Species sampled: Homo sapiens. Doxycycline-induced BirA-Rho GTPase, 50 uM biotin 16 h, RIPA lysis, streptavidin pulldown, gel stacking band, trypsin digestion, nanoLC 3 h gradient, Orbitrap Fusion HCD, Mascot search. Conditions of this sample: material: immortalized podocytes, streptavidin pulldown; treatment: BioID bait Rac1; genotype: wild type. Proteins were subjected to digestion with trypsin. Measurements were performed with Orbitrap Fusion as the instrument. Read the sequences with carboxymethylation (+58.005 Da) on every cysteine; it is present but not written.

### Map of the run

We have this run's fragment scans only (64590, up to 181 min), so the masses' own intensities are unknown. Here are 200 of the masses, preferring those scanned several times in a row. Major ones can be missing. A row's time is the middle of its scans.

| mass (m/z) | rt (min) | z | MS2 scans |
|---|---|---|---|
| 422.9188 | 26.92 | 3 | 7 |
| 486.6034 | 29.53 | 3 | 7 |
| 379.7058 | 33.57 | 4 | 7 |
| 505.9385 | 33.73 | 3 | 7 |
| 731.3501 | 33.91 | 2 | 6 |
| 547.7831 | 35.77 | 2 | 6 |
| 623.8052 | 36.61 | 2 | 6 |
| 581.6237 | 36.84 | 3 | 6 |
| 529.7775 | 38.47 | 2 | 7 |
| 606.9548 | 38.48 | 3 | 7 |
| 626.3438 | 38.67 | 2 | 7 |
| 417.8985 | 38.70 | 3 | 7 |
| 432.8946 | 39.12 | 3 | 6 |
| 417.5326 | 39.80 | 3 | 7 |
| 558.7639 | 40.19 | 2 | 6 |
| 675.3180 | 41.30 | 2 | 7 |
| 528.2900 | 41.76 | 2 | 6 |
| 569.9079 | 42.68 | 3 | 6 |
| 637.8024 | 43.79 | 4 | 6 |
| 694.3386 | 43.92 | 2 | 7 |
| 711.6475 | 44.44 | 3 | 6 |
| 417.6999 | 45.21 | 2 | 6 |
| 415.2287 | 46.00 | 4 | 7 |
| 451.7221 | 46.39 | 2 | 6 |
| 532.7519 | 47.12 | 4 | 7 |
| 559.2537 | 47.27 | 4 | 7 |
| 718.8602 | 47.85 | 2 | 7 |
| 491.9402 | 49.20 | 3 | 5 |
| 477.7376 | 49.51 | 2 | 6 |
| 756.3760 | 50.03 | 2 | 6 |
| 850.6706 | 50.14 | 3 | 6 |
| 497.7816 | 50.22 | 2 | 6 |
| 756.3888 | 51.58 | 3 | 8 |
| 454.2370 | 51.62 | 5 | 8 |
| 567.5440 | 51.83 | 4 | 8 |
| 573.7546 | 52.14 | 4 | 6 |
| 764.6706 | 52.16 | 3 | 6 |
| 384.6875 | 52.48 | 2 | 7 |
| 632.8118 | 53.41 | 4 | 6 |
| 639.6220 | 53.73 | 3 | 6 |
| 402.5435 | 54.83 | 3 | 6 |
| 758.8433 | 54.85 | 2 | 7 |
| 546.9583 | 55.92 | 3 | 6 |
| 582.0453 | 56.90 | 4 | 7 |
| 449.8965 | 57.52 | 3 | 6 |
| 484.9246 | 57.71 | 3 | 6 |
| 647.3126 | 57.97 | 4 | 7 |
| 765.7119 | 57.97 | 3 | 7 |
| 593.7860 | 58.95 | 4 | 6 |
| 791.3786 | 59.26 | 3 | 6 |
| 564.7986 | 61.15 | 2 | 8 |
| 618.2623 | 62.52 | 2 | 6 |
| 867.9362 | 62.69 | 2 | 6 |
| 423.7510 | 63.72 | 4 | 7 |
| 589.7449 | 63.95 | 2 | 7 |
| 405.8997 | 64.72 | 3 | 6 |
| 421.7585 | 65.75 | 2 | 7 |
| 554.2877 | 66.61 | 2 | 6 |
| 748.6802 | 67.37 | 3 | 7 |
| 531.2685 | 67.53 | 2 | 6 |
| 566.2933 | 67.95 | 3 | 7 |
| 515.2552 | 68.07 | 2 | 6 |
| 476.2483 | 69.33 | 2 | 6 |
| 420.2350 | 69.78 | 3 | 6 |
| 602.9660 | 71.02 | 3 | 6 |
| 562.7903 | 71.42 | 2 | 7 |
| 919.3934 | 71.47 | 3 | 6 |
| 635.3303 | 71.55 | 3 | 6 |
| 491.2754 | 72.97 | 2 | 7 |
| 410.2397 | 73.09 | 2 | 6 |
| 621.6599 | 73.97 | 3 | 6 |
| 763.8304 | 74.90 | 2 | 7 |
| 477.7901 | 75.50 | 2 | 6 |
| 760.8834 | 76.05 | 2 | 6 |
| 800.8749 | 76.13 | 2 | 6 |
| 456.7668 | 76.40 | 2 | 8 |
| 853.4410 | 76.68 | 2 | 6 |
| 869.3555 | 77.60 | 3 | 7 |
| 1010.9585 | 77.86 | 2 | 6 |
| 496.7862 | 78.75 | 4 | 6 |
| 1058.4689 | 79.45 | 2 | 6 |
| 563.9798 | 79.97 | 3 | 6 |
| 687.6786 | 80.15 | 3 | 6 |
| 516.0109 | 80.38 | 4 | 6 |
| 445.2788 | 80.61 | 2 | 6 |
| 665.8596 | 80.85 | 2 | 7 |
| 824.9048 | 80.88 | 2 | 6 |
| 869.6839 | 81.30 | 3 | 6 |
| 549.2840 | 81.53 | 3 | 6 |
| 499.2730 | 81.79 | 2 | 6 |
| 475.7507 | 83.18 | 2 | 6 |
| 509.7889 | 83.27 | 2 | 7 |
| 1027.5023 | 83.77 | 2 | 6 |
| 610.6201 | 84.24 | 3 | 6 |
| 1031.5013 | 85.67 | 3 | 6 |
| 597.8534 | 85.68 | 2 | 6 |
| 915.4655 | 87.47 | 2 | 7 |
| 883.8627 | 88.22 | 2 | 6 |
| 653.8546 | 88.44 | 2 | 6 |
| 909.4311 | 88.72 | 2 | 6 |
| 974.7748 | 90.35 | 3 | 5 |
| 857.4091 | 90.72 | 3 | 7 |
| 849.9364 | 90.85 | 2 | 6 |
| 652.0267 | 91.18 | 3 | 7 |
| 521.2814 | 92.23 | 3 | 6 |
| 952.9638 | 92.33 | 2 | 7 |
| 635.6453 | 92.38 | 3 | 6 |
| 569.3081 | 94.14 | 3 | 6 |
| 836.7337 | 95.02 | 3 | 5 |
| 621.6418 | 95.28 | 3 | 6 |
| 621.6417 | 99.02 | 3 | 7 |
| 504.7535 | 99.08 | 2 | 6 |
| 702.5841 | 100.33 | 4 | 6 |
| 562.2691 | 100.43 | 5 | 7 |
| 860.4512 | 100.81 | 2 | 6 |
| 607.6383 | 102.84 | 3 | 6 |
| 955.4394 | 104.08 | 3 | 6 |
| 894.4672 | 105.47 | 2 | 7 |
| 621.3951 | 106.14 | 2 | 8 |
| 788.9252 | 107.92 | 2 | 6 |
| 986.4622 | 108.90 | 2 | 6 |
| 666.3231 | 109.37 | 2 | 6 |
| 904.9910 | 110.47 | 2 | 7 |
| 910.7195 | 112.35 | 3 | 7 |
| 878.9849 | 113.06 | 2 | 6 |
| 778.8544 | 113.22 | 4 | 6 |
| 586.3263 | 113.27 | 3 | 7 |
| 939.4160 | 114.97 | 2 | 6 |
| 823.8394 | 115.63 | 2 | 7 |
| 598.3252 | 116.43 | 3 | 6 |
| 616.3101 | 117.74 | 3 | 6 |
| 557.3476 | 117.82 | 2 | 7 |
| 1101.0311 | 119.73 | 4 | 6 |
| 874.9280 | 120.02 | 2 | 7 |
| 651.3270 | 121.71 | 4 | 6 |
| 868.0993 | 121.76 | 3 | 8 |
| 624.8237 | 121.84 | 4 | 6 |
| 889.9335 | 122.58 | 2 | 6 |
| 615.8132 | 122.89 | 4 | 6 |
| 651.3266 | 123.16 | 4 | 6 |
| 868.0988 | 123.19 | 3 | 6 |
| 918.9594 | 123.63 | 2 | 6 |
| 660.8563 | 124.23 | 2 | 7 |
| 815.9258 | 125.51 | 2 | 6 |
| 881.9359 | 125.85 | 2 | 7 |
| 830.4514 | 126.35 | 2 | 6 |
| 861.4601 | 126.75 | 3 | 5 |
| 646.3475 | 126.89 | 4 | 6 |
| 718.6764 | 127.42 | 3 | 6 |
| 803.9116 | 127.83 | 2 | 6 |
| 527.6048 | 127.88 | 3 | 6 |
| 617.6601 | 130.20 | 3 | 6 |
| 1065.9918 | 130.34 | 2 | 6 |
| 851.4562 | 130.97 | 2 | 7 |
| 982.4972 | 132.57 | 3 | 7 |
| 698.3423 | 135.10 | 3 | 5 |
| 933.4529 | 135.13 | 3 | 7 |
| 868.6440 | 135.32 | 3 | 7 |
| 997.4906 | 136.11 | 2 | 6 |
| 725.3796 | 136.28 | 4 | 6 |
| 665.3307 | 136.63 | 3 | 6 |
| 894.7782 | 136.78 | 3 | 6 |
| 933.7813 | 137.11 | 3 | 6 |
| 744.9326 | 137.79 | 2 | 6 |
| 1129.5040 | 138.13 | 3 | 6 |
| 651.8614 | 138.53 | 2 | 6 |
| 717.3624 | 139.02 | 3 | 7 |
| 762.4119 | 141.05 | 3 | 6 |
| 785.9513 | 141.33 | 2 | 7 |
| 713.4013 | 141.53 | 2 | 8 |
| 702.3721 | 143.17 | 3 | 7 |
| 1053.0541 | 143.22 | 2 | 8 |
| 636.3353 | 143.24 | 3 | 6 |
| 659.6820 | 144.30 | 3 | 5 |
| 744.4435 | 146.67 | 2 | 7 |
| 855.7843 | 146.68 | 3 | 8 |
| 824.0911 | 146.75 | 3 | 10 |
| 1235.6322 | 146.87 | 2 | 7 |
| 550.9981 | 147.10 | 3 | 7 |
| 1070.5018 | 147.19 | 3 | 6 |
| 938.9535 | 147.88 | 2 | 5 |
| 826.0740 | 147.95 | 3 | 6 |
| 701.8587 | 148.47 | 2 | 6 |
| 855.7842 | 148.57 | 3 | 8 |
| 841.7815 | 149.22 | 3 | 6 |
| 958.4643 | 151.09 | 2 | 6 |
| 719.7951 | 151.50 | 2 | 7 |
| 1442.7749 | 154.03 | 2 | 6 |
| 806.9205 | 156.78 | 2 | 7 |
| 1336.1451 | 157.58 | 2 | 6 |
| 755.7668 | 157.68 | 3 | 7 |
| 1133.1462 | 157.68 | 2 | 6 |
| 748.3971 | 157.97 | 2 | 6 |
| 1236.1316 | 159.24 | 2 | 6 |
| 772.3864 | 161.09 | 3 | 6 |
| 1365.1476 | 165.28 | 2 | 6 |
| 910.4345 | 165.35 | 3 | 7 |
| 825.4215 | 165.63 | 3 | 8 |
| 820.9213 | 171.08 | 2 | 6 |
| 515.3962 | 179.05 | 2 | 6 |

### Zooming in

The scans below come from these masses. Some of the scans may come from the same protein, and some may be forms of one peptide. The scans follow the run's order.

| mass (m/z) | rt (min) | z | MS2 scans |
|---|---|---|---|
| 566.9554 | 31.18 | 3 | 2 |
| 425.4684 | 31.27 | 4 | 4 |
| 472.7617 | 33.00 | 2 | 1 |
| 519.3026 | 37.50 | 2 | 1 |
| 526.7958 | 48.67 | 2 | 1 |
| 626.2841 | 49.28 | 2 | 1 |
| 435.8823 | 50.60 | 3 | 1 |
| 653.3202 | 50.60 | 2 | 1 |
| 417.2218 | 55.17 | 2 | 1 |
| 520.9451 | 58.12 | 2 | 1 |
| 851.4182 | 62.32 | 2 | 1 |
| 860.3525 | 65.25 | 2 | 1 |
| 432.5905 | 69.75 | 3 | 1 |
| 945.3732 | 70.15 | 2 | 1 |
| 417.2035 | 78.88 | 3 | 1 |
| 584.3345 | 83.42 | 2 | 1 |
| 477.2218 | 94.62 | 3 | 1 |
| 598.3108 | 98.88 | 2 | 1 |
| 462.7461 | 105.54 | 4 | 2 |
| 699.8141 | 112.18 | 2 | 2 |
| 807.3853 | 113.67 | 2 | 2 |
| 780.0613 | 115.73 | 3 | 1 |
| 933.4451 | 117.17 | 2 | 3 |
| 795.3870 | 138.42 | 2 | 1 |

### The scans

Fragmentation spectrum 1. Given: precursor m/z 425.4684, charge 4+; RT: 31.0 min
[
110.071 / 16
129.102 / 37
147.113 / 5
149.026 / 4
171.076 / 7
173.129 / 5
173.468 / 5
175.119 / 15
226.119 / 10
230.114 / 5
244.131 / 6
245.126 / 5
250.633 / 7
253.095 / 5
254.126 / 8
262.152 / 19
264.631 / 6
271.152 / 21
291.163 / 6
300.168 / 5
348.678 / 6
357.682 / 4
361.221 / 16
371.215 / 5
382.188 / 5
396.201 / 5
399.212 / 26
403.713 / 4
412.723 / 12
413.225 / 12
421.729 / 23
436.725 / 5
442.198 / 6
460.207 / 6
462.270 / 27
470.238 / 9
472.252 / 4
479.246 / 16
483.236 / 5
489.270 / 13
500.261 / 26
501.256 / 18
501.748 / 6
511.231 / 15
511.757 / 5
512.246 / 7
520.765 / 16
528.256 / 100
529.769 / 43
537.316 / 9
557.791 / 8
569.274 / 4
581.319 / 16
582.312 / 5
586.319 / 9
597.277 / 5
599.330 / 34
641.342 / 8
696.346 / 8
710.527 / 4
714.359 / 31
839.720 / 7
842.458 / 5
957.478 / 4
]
Possible sequences:
  NRQEITDKDHTVSR - 0.99
Annotation:
110.07 → imm(H)
175.12 → y1
244.13 → DK internal
245.13 → y2-17
253.10 → DH internal
254.13 → b2-17
262.15 → y2
264.63 → b4^2
271.15 → b2
291.16 → y5-18^2
300.17 → y5^2
348.68 → y6-18^2
357.68 → y6^2
361.22 → y3
371.22 → a3
382.19 → b3-17
399.21 → b3
412.72 → y7-18^2
413.23 → y7-18^2 M+1
421.73 → y7^2
460.21 → TDKD internal
462.27 → y4
470.24 → y8-18^2
479.25 → y8^2
500.26 → a4
511.23 → b4-17
520.77 → y9-18^2
528.26 → b4
529.77 → y9^2
581.32 → y5-18
599.33 → y5
641.34 → b5
696.35 → y6-18
714.36 → y6
842.46 → y7
957.48 → y8

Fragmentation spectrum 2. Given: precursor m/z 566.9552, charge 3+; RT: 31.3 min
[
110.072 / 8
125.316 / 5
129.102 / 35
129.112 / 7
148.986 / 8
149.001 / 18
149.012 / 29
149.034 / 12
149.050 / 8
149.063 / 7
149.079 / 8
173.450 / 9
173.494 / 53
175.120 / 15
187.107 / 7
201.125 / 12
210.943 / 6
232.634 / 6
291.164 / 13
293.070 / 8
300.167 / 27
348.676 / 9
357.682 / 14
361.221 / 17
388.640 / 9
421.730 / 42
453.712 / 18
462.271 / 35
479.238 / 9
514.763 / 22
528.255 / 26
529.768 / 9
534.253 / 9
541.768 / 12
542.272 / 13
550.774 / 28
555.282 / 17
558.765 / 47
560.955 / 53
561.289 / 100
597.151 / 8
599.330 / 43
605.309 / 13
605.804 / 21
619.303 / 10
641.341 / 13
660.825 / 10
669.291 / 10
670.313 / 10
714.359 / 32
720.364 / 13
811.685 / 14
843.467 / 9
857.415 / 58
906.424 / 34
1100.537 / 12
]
The same neutral mass as scan 1, at another charge and at about the same time. The peaks in common include scan 1's y3, y4, y5, y5^2, y6, y6^2, y7^2 and y9^2.
Possible sequences:
  NRQEITDKDHTVSR - 0.99
Annotation:
110.07 → imm(H)
175.12 → y1
187.11 → VS internal
201.13 → TV internal
291.16 → y5-18^2
300.17 → y5^2
348.68 → y6-18^2
357.68 → y6^2
361.22 → y3
421.73 → y7^2
462.27 → y4
528.26 → b4
529.77 → y9^2
541.77 → b9-18^2
542.27 → b9-18^2 M+1
550.77 → b9^2
560.96 → precursor-18^3
561.29 → precursor-17^3
599.33 → y5
619.30 → b10^2
641.34 → b5
660.83 → b11-18^2
714.36 → y6
857.42 → b7
1100.54 → b9

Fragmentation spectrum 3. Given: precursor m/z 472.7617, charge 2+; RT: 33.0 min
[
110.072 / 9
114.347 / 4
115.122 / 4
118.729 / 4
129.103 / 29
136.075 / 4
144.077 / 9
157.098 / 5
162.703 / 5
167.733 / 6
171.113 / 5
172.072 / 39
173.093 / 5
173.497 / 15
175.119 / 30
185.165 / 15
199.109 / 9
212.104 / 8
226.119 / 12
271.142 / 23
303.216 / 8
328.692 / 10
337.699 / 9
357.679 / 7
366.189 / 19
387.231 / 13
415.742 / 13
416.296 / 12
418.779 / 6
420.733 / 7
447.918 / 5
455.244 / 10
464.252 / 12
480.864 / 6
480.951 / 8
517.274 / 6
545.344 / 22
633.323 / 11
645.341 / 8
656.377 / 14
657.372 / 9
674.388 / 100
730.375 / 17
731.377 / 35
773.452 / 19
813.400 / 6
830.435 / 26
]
Possible sequences:
  NGVEEIKR - 0.99
Annotation:
129.10 → GV-28 internal
144.08 → a2
157.10 → GV internal
172.07 → b2
175.12 → y1
271.14 → b3
303.22 → y2
328.69 → y5-18^2
337.70 → y5^2
387.23 → y6^2
415.74 → y7^2
416.30 → y3
464.25 → precursor-17^2
545.34 → y4
656.38 → y5-18
657.37 → y5-17
674.39 → y5
773.45 → y6

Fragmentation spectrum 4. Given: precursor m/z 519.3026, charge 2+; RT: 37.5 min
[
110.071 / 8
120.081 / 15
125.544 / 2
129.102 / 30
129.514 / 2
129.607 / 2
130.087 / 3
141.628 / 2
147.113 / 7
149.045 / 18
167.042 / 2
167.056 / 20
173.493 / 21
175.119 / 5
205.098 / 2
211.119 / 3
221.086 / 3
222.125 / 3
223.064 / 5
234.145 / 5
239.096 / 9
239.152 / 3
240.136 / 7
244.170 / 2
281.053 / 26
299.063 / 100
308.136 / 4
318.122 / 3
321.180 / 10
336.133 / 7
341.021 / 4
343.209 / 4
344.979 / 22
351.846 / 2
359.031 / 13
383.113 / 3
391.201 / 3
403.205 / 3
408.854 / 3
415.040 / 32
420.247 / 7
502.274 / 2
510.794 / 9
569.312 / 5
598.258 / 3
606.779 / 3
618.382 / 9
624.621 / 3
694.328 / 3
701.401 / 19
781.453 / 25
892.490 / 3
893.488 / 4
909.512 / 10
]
Possible sequences:
  KQYVVVSSK - 0.99
Annotation:
129.10 → y1-18
130.09 → y1-17
147.11 → y1
234.15 → y2
239.15 → b2-18
240.14 → b2-17
321.18 → y3
403.21 → b3-17
420.25 → y4
502.27 → b4-17
510.79 → precursor-17^2
618.38 → y6
781.45 → y7
892.49 → y8-17
893.49 → y8-17 M+1
909.51 → y8

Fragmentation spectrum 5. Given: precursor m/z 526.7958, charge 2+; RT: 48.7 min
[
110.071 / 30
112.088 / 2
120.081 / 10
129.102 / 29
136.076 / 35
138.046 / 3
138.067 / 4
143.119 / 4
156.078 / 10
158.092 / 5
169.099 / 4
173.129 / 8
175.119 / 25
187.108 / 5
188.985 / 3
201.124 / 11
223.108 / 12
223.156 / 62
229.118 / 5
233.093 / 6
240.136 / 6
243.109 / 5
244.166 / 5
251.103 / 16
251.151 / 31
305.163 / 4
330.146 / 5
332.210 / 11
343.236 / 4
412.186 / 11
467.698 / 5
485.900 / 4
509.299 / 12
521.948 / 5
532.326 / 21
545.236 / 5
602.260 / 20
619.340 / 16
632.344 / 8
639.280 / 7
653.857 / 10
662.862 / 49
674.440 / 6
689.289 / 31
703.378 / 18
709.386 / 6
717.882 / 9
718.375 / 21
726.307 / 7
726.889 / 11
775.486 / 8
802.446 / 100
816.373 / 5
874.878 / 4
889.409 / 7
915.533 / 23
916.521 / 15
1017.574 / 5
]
Possible sequences:
  HIVASLQER - 0.99
Annotation:
110.07 → imm(H)
112.09 → imm(R-17)
158.09 → y1-17
175.12 → y1
223.16 → a2
251.15 → b2
332.21 → b3-18
632.34 → y5
703.38 → y6
802.45 → y7
915.53 → y8

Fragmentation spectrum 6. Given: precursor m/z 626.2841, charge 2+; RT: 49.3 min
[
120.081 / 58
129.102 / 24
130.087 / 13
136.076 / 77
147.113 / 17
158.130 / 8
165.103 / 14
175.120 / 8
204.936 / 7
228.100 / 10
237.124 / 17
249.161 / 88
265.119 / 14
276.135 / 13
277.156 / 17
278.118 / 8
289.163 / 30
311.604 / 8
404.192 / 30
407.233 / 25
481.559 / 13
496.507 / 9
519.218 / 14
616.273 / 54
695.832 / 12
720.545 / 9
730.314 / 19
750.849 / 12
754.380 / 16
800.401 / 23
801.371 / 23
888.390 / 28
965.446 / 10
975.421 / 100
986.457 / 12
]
Possible sequences:
  YLSSANPN(deam)DNR - 0.98
Annotation:
136.08 → imm(Y)
175.12 → y1
249.16 → a2
277.16 → b2
289.16 → y2
404.19 → y3
519.22 → y4
616.27 → y5
730.31 → y6
888.39 → y8
975.42 → y9

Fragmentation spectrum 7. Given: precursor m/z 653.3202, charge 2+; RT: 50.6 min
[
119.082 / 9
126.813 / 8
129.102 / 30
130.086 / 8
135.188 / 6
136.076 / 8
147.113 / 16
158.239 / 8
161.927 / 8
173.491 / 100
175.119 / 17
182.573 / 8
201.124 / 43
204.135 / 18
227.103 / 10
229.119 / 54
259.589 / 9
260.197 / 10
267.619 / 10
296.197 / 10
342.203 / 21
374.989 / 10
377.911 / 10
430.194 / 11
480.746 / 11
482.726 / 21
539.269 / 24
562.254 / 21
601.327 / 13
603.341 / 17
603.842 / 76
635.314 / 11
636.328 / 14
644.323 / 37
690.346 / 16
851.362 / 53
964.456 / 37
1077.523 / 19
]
Possible sequences:
  EVILCKDQDGK - 0.99
Annotation:
129.10 → y1-18
130.09 → y1-17
147.11 → y1
201.12 → a2
204.14 → y2
229.12 → b2
342.20 → b3
430.19 → y4-17
482.73 → y8^2
539.27 → y9^2
562.25 → y5
644.32 → precursor-18^2
690.35 → y6
851.36 → y7
964.46 → y8
1077.52 → y9

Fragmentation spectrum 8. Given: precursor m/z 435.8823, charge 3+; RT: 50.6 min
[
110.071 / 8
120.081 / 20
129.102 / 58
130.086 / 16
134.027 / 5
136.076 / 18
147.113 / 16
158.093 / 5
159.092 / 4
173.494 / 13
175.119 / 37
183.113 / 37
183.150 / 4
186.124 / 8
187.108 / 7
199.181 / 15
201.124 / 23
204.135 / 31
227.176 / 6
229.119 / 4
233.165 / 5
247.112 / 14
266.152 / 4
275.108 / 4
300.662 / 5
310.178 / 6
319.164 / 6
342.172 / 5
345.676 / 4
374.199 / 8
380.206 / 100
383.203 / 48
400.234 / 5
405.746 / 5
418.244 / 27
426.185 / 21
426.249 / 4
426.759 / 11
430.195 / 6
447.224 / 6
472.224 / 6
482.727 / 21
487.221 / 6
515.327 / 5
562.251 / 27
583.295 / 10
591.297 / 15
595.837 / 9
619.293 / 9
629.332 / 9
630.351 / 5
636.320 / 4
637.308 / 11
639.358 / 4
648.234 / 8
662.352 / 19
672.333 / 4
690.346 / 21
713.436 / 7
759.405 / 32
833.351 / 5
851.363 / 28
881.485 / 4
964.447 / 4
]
The same neutral mass as scan 7, in a different charge state and at about the same time. Shared peaks include that scan's b2, y1, y2, y5, y6, y7, y8 and y8^2.
Possible sequences:
  EVILCKDQDGK - 0.99
Annotation:
129.10 → y1-18
130.09 → y1-17
147.11 → y1
186.12 → y2-18
187.11 → y2-17
201.12 → a2
204.14 → y2
229.12 → b2
319.16 → y3
345.68 → y6^2
426.19 → y7^2
430.20 → y4-17
447.22 → y4
482.73 → y8^2
487.22 → KDQD internal
562.25 → y5
672.33 → y6-18
690.35 → y6
833.35 → y7-18
851.36 → y7
964.45 → y8

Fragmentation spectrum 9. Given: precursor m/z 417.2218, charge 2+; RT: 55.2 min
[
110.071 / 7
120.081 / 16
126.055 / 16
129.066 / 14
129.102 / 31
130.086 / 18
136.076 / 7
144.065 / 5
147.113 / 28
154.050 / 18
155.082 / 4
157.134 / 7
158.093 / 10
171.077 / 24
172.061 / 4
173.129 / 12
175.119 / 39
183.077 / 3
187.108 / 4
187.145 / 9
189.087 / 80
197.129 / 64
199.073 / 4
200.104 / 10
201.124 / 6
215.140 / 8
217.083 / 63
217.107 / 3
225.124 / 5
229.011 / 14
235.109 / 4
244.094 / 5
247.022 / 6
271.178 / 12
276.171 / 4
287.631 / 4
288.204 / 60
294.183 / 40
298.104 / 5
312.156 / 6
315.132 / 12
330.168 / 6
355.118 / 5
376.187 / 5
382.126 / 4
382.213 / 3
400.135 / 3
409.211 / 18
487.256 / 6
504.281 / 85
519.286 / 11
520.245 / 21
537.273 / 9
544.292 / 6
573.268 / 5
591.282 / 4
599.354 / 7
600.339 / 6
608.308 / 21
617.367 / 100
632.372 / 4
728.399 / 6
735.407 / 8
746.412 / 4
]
Possible sequences:
  SEISELR - 0.50
  SEITDLR - 0.25
  something unlisted - 0.25
The evidence is split between these peptides.
Annotation, taking the likeliest candidate:
158.09 → y1-17
173.13 → IS-28 internal
175.12 → y1
189.09 → a2
199.07 → b2-18
201.12 → IS internal
217.08 → b2
271.18 → y2-17
288.20 → y2
312.16 → b3-18
330.17 → b3
487.26 → y4-17
504.28 → y4
599.35 → y5-18
600.34 → y5-17
617.37 → y5
728.40 → y6-18
746.41 → y6

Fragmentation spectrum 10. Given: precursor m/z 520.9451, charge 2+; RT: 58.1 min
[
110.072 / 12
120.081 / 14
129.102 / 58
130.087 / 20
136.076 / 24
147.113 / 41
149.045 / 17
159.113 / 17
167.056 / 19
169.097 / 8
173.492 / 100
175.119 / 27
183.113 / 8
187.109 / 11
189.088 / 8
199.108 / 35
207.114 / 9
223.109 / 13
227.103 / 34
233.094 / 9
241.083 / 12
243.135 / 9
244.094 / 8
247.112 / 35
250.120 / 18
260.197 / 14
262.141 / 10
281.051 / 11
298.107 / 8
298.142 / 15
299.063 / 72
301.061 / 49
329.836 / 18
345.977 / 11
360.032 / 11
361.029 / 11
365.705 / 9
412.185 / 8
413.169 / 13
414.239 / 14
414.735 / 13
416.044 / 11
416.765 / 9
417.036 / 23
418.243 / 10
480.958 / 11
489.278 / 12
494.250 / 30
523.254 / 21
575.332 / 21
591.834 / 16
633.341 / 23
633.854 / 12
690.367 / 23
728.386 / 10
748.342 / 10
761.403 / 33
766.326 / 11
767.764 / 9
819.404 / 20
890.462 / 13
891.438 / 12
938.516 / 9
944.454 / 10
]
Possible sequences: no reliable match

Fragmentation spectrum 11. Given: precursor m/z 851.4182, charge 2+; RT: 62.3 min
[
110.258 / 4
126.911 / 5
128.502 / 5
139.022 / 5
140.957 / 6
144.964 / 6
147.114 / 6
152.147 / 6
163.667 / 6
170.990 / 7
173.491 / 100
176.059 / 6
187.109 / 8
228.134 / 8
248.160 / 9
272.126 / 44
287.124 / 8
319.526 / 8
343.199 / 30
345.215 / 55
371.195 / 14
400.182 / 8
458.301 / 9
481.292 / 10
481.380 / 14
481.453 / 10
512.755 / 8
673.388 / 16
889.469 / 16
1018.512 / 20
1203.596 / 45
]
Possible sequences:
  VGDVQGQESESQLPTK - 0.99
Annotation:
147.11 → y1
228.13 → VQ internal
248.16 → y2
272.13 → b3
343.20 → a4
345.22 → y3
371.20 → b4
400.18 → GDVQ internal
458.30 → y4
673.39 → y6
889.47 → y8
1018.51 → y9
1203.60 → y11

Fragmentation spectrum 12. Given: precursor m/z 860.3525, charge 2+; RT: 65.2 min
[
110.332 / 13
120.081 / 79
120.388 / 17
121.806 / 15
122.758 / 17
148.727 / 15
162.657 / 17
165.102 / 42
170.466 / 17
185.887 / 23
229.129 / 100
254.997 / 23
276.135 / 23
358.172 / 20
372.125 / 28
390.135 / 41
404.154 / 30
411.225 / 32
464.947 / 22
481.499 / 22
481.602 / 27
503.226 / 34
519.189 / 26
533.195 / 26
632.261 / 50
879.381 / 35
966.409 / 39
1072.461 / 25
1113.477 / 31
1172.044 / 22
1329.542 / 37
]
Possible sequences:
  FQDSEFSSSQGEDEK - 0.90
Annotation:
120.08 → imm(F)
276.14 → b2
879.38 → y8
966.41 → y9
1113.48 → y10
1329.54 → b12

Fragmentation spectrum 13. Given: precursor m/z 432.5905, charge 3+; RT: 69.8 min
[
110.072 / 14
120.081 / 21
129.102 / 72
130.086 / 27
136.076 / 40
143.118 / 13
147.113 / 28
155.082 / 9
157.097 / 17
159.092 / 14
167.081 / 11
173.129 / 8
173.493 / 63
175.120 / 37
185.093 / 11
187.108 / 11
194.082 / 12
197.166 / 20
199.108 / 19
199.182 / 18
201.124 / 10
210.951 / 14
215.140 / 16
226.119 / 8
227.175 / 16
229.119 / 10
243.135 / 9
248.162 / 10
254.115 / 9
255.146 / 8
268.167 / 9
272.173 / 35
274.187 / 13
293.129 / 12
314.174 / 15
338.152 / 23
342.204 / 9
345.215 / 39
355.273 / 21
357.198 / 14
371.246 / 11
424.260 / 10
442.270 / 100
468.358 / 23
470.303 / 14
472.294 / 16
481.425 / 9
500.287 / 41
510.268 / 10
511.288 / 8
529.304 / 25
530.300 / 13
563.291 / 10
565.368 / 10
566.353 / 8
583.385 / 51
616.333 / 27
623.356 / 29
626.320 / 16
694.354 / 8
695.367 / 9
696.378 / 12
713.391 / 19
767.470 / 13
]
Possible sequences:
  KLLLDPSSPPTK - 0.99
Annotation:
129.10 → y1-18
130.09 → y1-17
147.11 → y1
248.16 → y2
342.20 → LLD internal
345.22 → y3
355.27 → b3
357.20 → y7^2
424.26 → y4-18
442.27 → y4
468.36 → b4
511.29 → y5-18
529.30 → y5
565.37 → b5-18
566.35 → b5-17
583.39 → b5
616.33 → y6
713.39 → y7
767.47 → b7

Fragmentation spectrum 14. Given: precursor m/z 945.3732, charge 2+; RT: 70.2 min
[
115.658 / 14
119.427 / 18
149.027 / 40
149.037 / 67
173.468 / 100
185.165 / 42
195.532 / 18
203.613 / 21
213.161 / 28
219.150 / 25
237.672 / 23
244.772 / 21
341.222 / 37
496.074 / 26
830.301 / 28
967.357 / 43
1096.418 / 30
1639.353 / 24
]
Possible sequences:
  IVQYECEGDTCQEEK - 0.90
Annotation:
185.17 → a2
213.16 → b2
341.22 → b3
830.30 → y13-18^2
967.36 → y8
1096.42 → y9

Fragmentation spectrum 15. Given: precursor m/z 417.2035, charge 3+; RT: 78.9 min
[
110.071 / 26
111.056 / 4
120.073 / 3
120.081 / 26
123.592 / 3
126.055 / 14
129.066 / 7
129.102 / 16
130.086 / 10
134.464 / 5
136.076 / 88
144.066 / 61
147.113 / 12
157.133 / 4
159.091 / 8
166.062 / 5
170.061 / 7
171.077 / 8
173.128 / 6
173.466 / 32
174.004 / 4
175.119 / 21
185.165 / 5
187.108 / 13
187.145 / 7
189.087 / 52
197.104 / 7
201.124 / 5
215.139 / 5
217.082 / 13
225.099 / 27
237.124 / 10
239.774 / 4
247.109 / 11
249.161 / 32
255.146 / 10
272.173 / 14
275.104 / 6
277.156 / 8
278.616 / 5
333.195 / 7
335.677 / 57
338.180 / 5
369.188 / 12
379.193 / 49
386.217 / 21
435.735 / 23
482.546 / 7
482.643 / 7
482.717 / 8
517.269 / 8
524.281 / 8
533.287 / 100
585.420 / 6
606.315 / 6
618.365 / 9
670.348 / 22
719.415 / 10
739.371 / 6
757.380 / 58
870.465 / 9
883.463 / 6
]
Possible sequences:
  DTYLSHFNPR - 0.99
Annotation:
110.07 → imm(H)
120.08 → imm(F)
136.08 → imm(Y)
173.13 → LS-28 internal
175.12 → y1
189.09 → a2
197.10 → SH-28 internal
201.12 → LS internal
217.08 → b2
225.10 → SH internal
249.16 → YL-28 internal
255.15 → y2-17
272.17 → y2
277.16 → YL internal
335.68 → y5^2
369.19 → y3-17
379.19 → y6^2
386.22 → y3
435.74 → y7^2
517.27 → y8^2
533.29 → y4
670.35 → y5
739.37 → y6-18
757.38 → y6
870.47 → y7

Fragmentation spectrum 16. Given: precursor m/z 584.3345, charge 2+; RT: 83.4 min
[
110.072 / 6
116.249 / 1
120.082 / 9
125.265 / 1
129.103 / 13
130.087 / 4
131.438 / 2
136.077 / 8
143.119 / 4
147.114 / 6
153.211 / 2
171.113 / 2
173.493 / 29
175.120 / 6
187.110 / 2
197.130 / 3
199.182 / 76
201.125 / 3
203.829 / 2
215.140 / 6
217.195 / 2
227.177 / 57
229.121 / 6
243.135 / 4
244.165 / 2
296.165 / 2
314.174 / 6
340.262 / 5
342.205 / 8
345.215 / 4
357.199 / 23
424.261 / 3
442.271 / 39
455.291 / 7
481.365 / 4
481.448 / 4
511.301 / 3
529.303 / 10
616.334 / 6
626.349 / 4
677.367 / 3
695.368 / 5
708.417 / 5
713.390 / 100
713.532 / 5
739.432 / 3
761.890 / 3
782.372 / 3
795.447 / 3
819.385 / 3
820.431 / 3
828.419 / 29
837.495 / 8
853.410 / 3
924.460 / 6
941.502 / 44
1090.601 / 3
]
Compared with scan 13, this peptide measures about 128.10 Da lighter. Recurring here: scan 13's y1, y3, y4, y5, y6, y7 and y7^2. Shifted by that mass: scan 13's b3 to 227.18 (b2 here), b4 to 340.26 (b3 here), b5 to 455.29 (b4 here).
Possible sequences:
  LLLDPSSPPTK - 0.99
Annotation:
129.10 → y1-18
130.09 → y1-17
147.11 → y1
199.18 → a2
201.13 → LD-28 internal
227.18 → b2
229.12 → LD internal
296.17 → PPT internal
340.26 → b3
342.21 → LLD internal
345.22 → y3
357.20 → y7^2
424.26 → y4-18
442.27 → y4
455.29 → b4
529.30 → y5
616.33 → y6
713.39 → y7
828.42 → y8
941.50 → y9

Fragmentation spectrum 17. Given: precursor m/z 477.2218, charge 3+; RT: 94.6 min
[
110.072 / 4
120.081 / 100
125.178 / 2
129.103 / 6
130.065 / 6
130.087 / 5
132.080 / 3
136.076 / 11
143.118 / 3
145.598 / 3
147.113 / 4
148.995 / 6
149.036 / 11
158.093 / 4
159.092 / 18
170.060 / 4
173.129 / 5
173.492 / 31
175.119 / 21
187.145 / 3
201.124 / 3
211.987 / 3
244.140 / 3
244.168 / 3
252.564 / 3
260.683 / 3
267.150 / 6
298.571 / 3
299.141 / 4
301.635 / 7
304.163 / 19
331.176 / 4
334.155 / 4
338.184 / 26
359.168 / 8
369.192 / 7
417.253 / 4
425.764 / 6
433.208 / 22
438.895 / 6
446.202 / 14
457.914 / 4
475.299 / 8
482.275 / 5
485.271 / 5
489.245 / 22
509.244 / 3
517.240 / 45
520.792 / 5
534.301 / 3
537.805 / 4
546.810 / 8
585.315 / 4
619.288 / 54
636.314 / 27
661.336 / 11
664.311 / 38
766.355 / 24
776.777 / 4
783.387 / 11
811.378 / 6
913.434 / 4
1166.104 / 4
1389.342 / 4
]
Possible sequences:
  RSDSAFFWEER - 0.99
Annotation:
120.08 → imm(F)
158.09 → y1-17
159.09 → imm(W)
175.12 → y1
244.14 → b2
301.64 → y4-17^2
304.16 → y2
331.18 → a3
334.16 → FW internal
359.17 → b3
433.21 → y3
446.20 → b4
489.25 → a5
517.24 → b5
619.29 → y4
636.31 → a6
664.31 → b6
766.36 → y5
783.39 → a7
811.38 → b7
913.43 → y6

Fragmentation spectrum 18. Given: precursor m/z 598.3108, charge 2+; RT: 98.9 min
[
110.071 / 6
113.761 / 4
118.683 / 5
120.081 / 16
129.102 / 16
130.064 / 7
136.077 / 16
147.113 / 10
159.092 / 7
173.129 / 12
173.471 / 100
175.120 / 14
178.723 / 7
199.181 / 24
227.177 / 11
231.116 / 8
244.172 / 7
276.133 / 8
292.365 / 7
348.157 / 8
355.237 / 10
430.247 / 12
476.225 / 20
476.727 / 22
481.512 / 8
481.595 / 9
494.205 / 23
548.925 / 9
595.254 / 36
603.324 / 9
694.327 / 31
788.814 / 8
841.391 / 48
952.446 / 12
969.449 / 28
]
Possible sequences:
  LLQFVTGTCR - 0.99
Annotation:
120.08 → imm(F)
175.12 → y1
199.18 → a2
227.18 → b2
276.13 → QF internal
355.24 → b3
476.23 → y8-18^2
476.73 → y8-18^2 M+1
494.21 → y4
595.25 → y5
694.33 → y6
841.39 → y7
969.45 → y8

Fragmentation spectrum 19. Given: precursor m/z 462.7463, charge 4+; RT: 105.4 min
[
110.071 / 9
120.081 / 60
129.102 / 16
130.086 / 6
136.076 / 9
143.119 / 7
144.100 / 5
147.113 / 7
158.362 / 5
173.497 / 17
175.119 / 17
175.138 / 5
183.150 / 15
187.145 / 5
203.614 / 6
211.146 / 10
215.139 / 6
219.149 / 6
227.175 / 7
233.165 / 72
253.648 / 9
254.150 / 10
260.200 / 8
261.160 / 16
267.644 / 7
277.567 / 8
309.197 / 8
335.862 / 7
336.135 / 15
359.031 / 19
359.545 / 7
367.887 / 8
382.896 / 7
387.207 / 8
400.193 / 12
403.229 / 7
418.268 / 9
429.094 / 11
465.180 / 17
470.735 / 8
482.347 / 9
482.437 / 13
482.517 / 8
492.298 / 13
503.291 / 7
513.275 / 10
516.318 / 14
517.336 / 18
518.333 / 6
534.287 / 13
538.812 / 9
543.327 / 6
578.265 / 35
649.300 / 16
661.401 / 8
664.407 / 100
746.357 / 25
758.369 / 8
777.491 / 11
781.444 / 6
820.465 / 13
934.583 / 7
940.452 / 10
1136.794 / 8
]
Possible sequences:
  PLWHVFKPPPALECR - 0.99
Annotation:
110.07 → imm(H)
120.08 → imm(F)
175.12 → y1
183.15 → a2
211.15 → b2
267.64 → b4^2
335.86 → b8^3
336.14 → y2
465.18 → y3
470.74 → y8^2
503.29 → b8^2
534.29 → b4
578.27 → y4
649.30 → y5
746.36 → y6
940.45 → y8

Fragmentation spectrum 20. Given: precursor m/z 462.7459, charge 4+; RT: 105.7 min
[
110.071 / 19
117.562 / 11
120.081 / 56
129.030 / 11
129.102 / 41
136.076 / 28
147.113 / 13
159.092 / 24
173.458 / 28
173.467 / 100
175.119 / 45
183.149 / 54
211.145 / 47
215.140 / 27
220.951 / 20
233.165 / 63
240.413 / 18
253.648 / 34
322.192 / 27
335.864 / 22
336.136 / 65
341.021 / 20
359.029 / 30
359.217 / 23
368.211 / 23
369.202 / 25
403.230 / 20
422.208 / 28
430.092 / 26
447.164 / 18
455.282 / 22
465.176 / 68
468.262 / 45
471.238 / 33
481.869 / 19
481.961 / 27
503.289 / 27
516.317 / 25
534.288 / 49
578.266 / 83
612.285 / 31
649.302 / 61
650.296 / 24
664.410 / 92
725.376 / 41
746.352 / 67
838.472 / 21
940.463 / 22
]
Same precursor as scan 19 and at about the same time. Recurring here: that scan's b8^3, y1, y2, y3, y4, y5, y6 and y8.
Possible sequences:
  PLWHVFKPPPALECR - 0.99
Annotation:
110.07 → imm(H)
120.08 → imm(F)
159.09 → imm(W)
175.12 → y1
183.15 → a2
211.15 → b2
335.86 → b8^3
336.14 → y2
368.21 → b9^3
422.21 → y7^2
447.16 → y3-18
465.18 → y3
503.29 → b8^2
534.29 → b4
578.27 → y4
649.30 → y5
746.35 → y6
940.46 → y8

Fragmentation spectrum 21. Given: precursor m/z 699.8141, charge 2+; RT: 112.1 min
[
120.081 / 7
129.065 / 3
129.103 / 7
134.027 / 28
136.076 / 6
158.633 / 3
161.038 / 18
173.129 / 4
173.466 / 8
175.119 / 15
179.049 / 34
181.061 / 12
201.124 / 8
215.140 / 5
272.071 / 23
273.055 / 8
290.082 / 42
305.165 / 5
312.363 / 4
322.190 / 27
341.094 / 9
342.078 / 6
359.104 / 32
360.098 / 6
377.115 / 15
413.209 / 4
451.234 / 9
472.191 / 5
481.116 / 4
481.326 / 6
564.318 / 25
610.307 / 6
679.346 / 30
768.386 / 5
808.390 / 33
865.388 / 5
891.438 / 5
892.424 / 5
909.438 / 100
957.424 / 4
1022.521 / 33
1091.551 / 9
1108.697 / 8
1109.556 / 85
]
Possible sequences:
  CQSLTEDLEFR - 0.99
Annotation:
120.08 → imm(F)
134.03 → a1
173.13 → SL-28 internal
175.12 → y1
201.12 → SL internal
215.14 → LT internal
272.07 → b2-18
273.06 → b2-17
290.08 → b2
305.17 → y2-17
322.19 → y2
359.10 → b3-18
377.12 → b3
451.23 → y3
472.19 → b4-18
564.32 → y4
610.31 → y10-18^2
679.35 → y5
808.39 → y6
909.44 → y7
1022.52 → y8
1091.55 → y9-18
1109.56 → y9

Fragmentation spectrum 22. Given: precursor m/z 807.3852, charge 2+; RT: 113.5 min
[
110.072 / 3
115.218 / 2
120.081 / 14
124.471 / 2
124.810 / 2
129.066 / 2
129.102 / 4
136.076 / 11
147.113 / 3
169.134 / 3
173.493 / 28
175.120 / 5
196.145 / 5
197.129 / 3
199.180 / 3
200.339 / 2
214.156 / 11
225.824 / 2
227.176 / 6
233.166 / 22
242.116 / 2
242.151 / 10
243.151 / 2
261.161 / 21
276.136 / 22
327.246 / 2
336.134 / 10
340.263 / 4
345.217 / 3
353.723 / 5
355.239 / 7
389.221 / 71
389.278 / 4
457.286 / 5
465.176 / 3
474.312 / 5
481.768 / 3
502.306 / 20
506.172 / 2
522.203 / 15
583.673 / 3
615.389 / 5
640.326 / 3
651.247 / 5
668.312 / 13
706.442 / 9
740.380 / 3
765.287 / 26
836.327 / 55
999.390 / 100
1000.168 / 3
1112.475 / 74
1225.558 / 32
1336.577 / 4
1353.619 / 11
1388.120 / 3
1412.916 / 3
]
Possible sequences:
  IFQILYANEGECR - 0.99
Annotation:
120.08 → imm(F)
136.08 → imm(Y)
175.12 → y1
199.18 → IL-28 internal
214.16 → QI-28 internal
227.18 → IL internal
233.17 → a2
242.15 → QI internal
243.15 → b2-18
261.16 → b2
276.14 → FQ internal
336.13 → y2
355.24 → QIL internal
389.22 → b3
465.18 → y3
474.31 → a4
502.31 → b4
522.20 → y4
615.39 → b5
651.25 → y5
668.31 → y11-18^2
765.29 → y6
836.33 → y7
999.39 → y8
1112.48 → y9
1225.56 → y10
1353.62 → y11

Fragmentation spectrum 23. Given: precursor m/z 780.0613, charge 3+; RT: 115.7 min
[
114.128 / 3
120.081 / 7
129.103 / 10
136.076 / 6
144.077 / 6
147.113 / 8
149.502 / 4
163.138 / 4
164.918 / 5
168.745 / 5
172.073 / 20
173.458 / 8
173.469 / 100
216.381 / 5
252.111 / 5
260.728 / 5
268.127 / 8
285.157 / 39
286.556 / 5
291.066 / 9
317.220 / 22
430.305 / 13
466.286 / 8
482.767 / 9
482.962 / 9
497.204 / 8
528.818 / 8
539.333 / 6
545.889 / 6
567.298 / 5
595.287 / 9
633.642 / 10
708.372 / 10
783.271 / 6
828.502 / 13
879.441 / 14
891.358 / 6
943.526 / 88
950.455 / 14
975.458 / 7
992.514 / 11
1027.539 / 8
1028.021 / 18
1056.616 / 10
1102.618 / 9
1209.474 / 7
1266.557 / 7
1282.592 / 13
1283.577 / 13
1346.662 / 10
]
Possible sequences:
  NGLLTEHNICEIN(deam)GQNVIGLK - 0.98
Annotation:
129.10 → y1-18
144.08 → a2
147.11 → y1
172.07 → b2
252.11 → HN internal
268.13 → b3-17
285.16 → b3
291.07 → CE internal
317.22 → y3
430.31 → y4
528.82 → y10^2
828.50 → y8
879.44 → b8
943.53 → y9
992.51 → b9
1027.54 → y18^2
1056.62 → y10
1282.59 → b11
1346.66 → y12

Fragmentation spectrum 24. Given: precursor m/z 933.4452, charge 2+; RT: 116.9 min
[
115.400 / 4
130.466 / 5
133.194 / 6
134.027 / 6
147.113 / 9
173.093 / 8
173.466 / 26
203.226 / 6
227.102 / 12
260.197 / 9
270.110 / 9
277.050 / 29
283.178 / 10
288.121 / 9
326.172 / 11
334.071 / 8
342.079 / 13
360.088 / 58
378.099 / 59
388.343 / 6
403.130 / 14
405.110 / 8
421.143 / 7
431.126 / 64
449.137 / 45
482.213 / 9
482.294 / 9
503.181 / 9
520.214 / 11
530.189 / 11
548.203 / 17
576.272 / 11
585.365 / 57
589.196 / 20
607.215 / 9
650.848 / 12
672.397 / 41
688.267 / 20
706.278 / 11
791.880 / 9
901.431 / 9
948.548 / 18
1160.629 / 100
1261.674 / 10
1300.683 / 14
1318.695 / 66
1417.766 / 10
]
Possible sequences:
  CDTAVGTPDYISPEVLK - 0.99
Annotation:
134.03 → a1
147.11 → y1
173.09 → TA internal
227.10 → PE internal
260.20 → y2
270.11 → DTA-18 internal
277.05 → b2
288.12 → DTA internal
326.17 → PEV internal
360.09 → b3-18
378.10 → b3
421.14 → a4
431.13 → b4-18
449.14 → b4
520.21 → a5
530.19 → b5-18
548.20 → b5
576.27 → PDYIS internal
585.37 → y5
650.85 → y12-18^2
672.40 → y6
688.27 → b7-18
706.28 → b7
948.55 → y8
1160.63 → y10
1261.67 → y11
1300.68 → y12-18
1318.70 → y12
1417.77 → y13

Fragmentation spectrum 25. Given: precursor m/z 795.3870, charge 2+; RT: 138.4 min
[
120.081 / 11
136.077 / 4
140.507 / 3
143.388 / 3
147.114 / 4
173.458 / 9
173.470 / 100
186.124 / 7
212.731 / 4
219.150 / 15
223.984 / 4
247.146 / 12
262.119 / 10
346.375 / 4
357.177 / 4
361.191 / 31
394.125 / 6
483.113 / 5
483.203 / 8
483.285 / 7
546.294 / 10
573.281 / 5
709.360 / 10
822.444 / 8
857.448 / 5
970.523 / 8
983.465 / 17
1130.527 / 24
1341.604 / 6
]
Possible sequences:
  VFNVFCLYGNVEK - 0.99
Annotation:
120.08 → imm(F)
136.08 → imm(Y)
147.11 → y1
219.15 → a2
247.15 → b2
262.12 → FN internal
361.19 → b3
546.29 → y5
709.36 → y6
822.44 → y7
983.47 → y8
1130.53 → y9

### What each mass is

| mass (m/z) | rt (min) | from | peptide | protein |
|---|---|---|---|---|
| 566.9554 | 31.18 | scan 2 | NRQEITDKDHTVSR | ROCK1 |
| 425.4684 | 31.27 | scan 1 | NRQEITDKDHTVSR | ROCK1 |
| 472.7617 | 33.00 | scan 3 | NGVEEIKR | ROCK1 |
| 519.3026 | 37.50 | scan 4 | KQYVVVSSK | ROCK1 |
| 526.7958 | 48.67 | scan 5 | HIVASLQER | ZDHHC5 |
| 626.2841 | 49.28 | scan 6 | YLSSANPN(deam)DNR | ROCK1 |
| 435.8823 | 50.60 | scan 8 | EVILCKDQDGK | SDCBP |
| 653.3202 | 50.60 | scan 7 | EVILCKDQDGK | SDCBP |
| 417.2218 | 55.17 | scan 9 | SEISELR (only a guess) | - |
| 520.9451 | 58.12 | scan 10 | unassigned | - |
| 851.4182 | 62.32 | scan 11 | VGDVQGQESESQLPTK | VCPIP1 |
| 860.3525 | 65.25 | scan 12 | FQDSEFSSSQGEDEK | FAM169A |
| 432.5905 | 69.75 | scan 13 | KLLLDPSSPPTK | LAMTOR1 |
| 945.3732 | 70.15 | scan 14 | IVQYECEGDTCQEEK | BRAP |
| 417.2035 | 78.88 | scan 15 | DTYLSHFNPR | NNMT |
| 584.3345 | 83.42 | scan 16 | LLLDPSSPPTK | LAMTOR1 |
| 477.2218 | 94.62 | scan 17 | RSDSAFFWEER | ROCK1 (or a close relative) |
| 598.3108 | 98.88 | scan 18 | LLQFVTGTCR | ITCH (or a close relative) |
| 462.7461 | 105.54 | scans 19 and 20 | PLWHVFKPPPALECR | ROCK1 |
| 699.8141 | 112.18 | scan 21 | CQSLTEDLEFR | LMNB1 |
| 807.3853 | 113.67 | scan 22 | IFQILYANEGECR | ROCK1 |
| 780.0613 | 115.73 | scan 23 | NGLLTEHNICEIN(deam)GQNVIGLK | SDCBP |
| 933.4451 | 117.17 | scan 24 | CDTAVGTPDYISPEVLK | ROCK1 (or a close relative) |
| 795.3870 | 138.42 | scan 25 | VFNVFCLYGNVEK | HNRNPL |

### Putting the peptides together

- Scans 1, 2, 3, 4, 6, 17, 19, 20, 22 and 24: 8 peptides of Rho-associated protein kinase 1 (ROCK1, Q13464). These scans cover residues 115-125, 231-247, 327-334, 405-415, 927-940, 1140-1148, 1195-1207 and 1248-1262 of its 1354 residues. 2 of the peptides could also come from a close relative.
- Scans 7, 8 and 23: 2 peptides of Syntenin-1 (SDCBP, O00560). These scans cover residues 114-124 and 230-250 of its 298 residues.
- Scans 13 and 16: 2 peptides of Ragulator complex protein LAMTOR1 (LAMTOR1, Q6IAA8). These scans cover residues 20-31 of its 161 residues.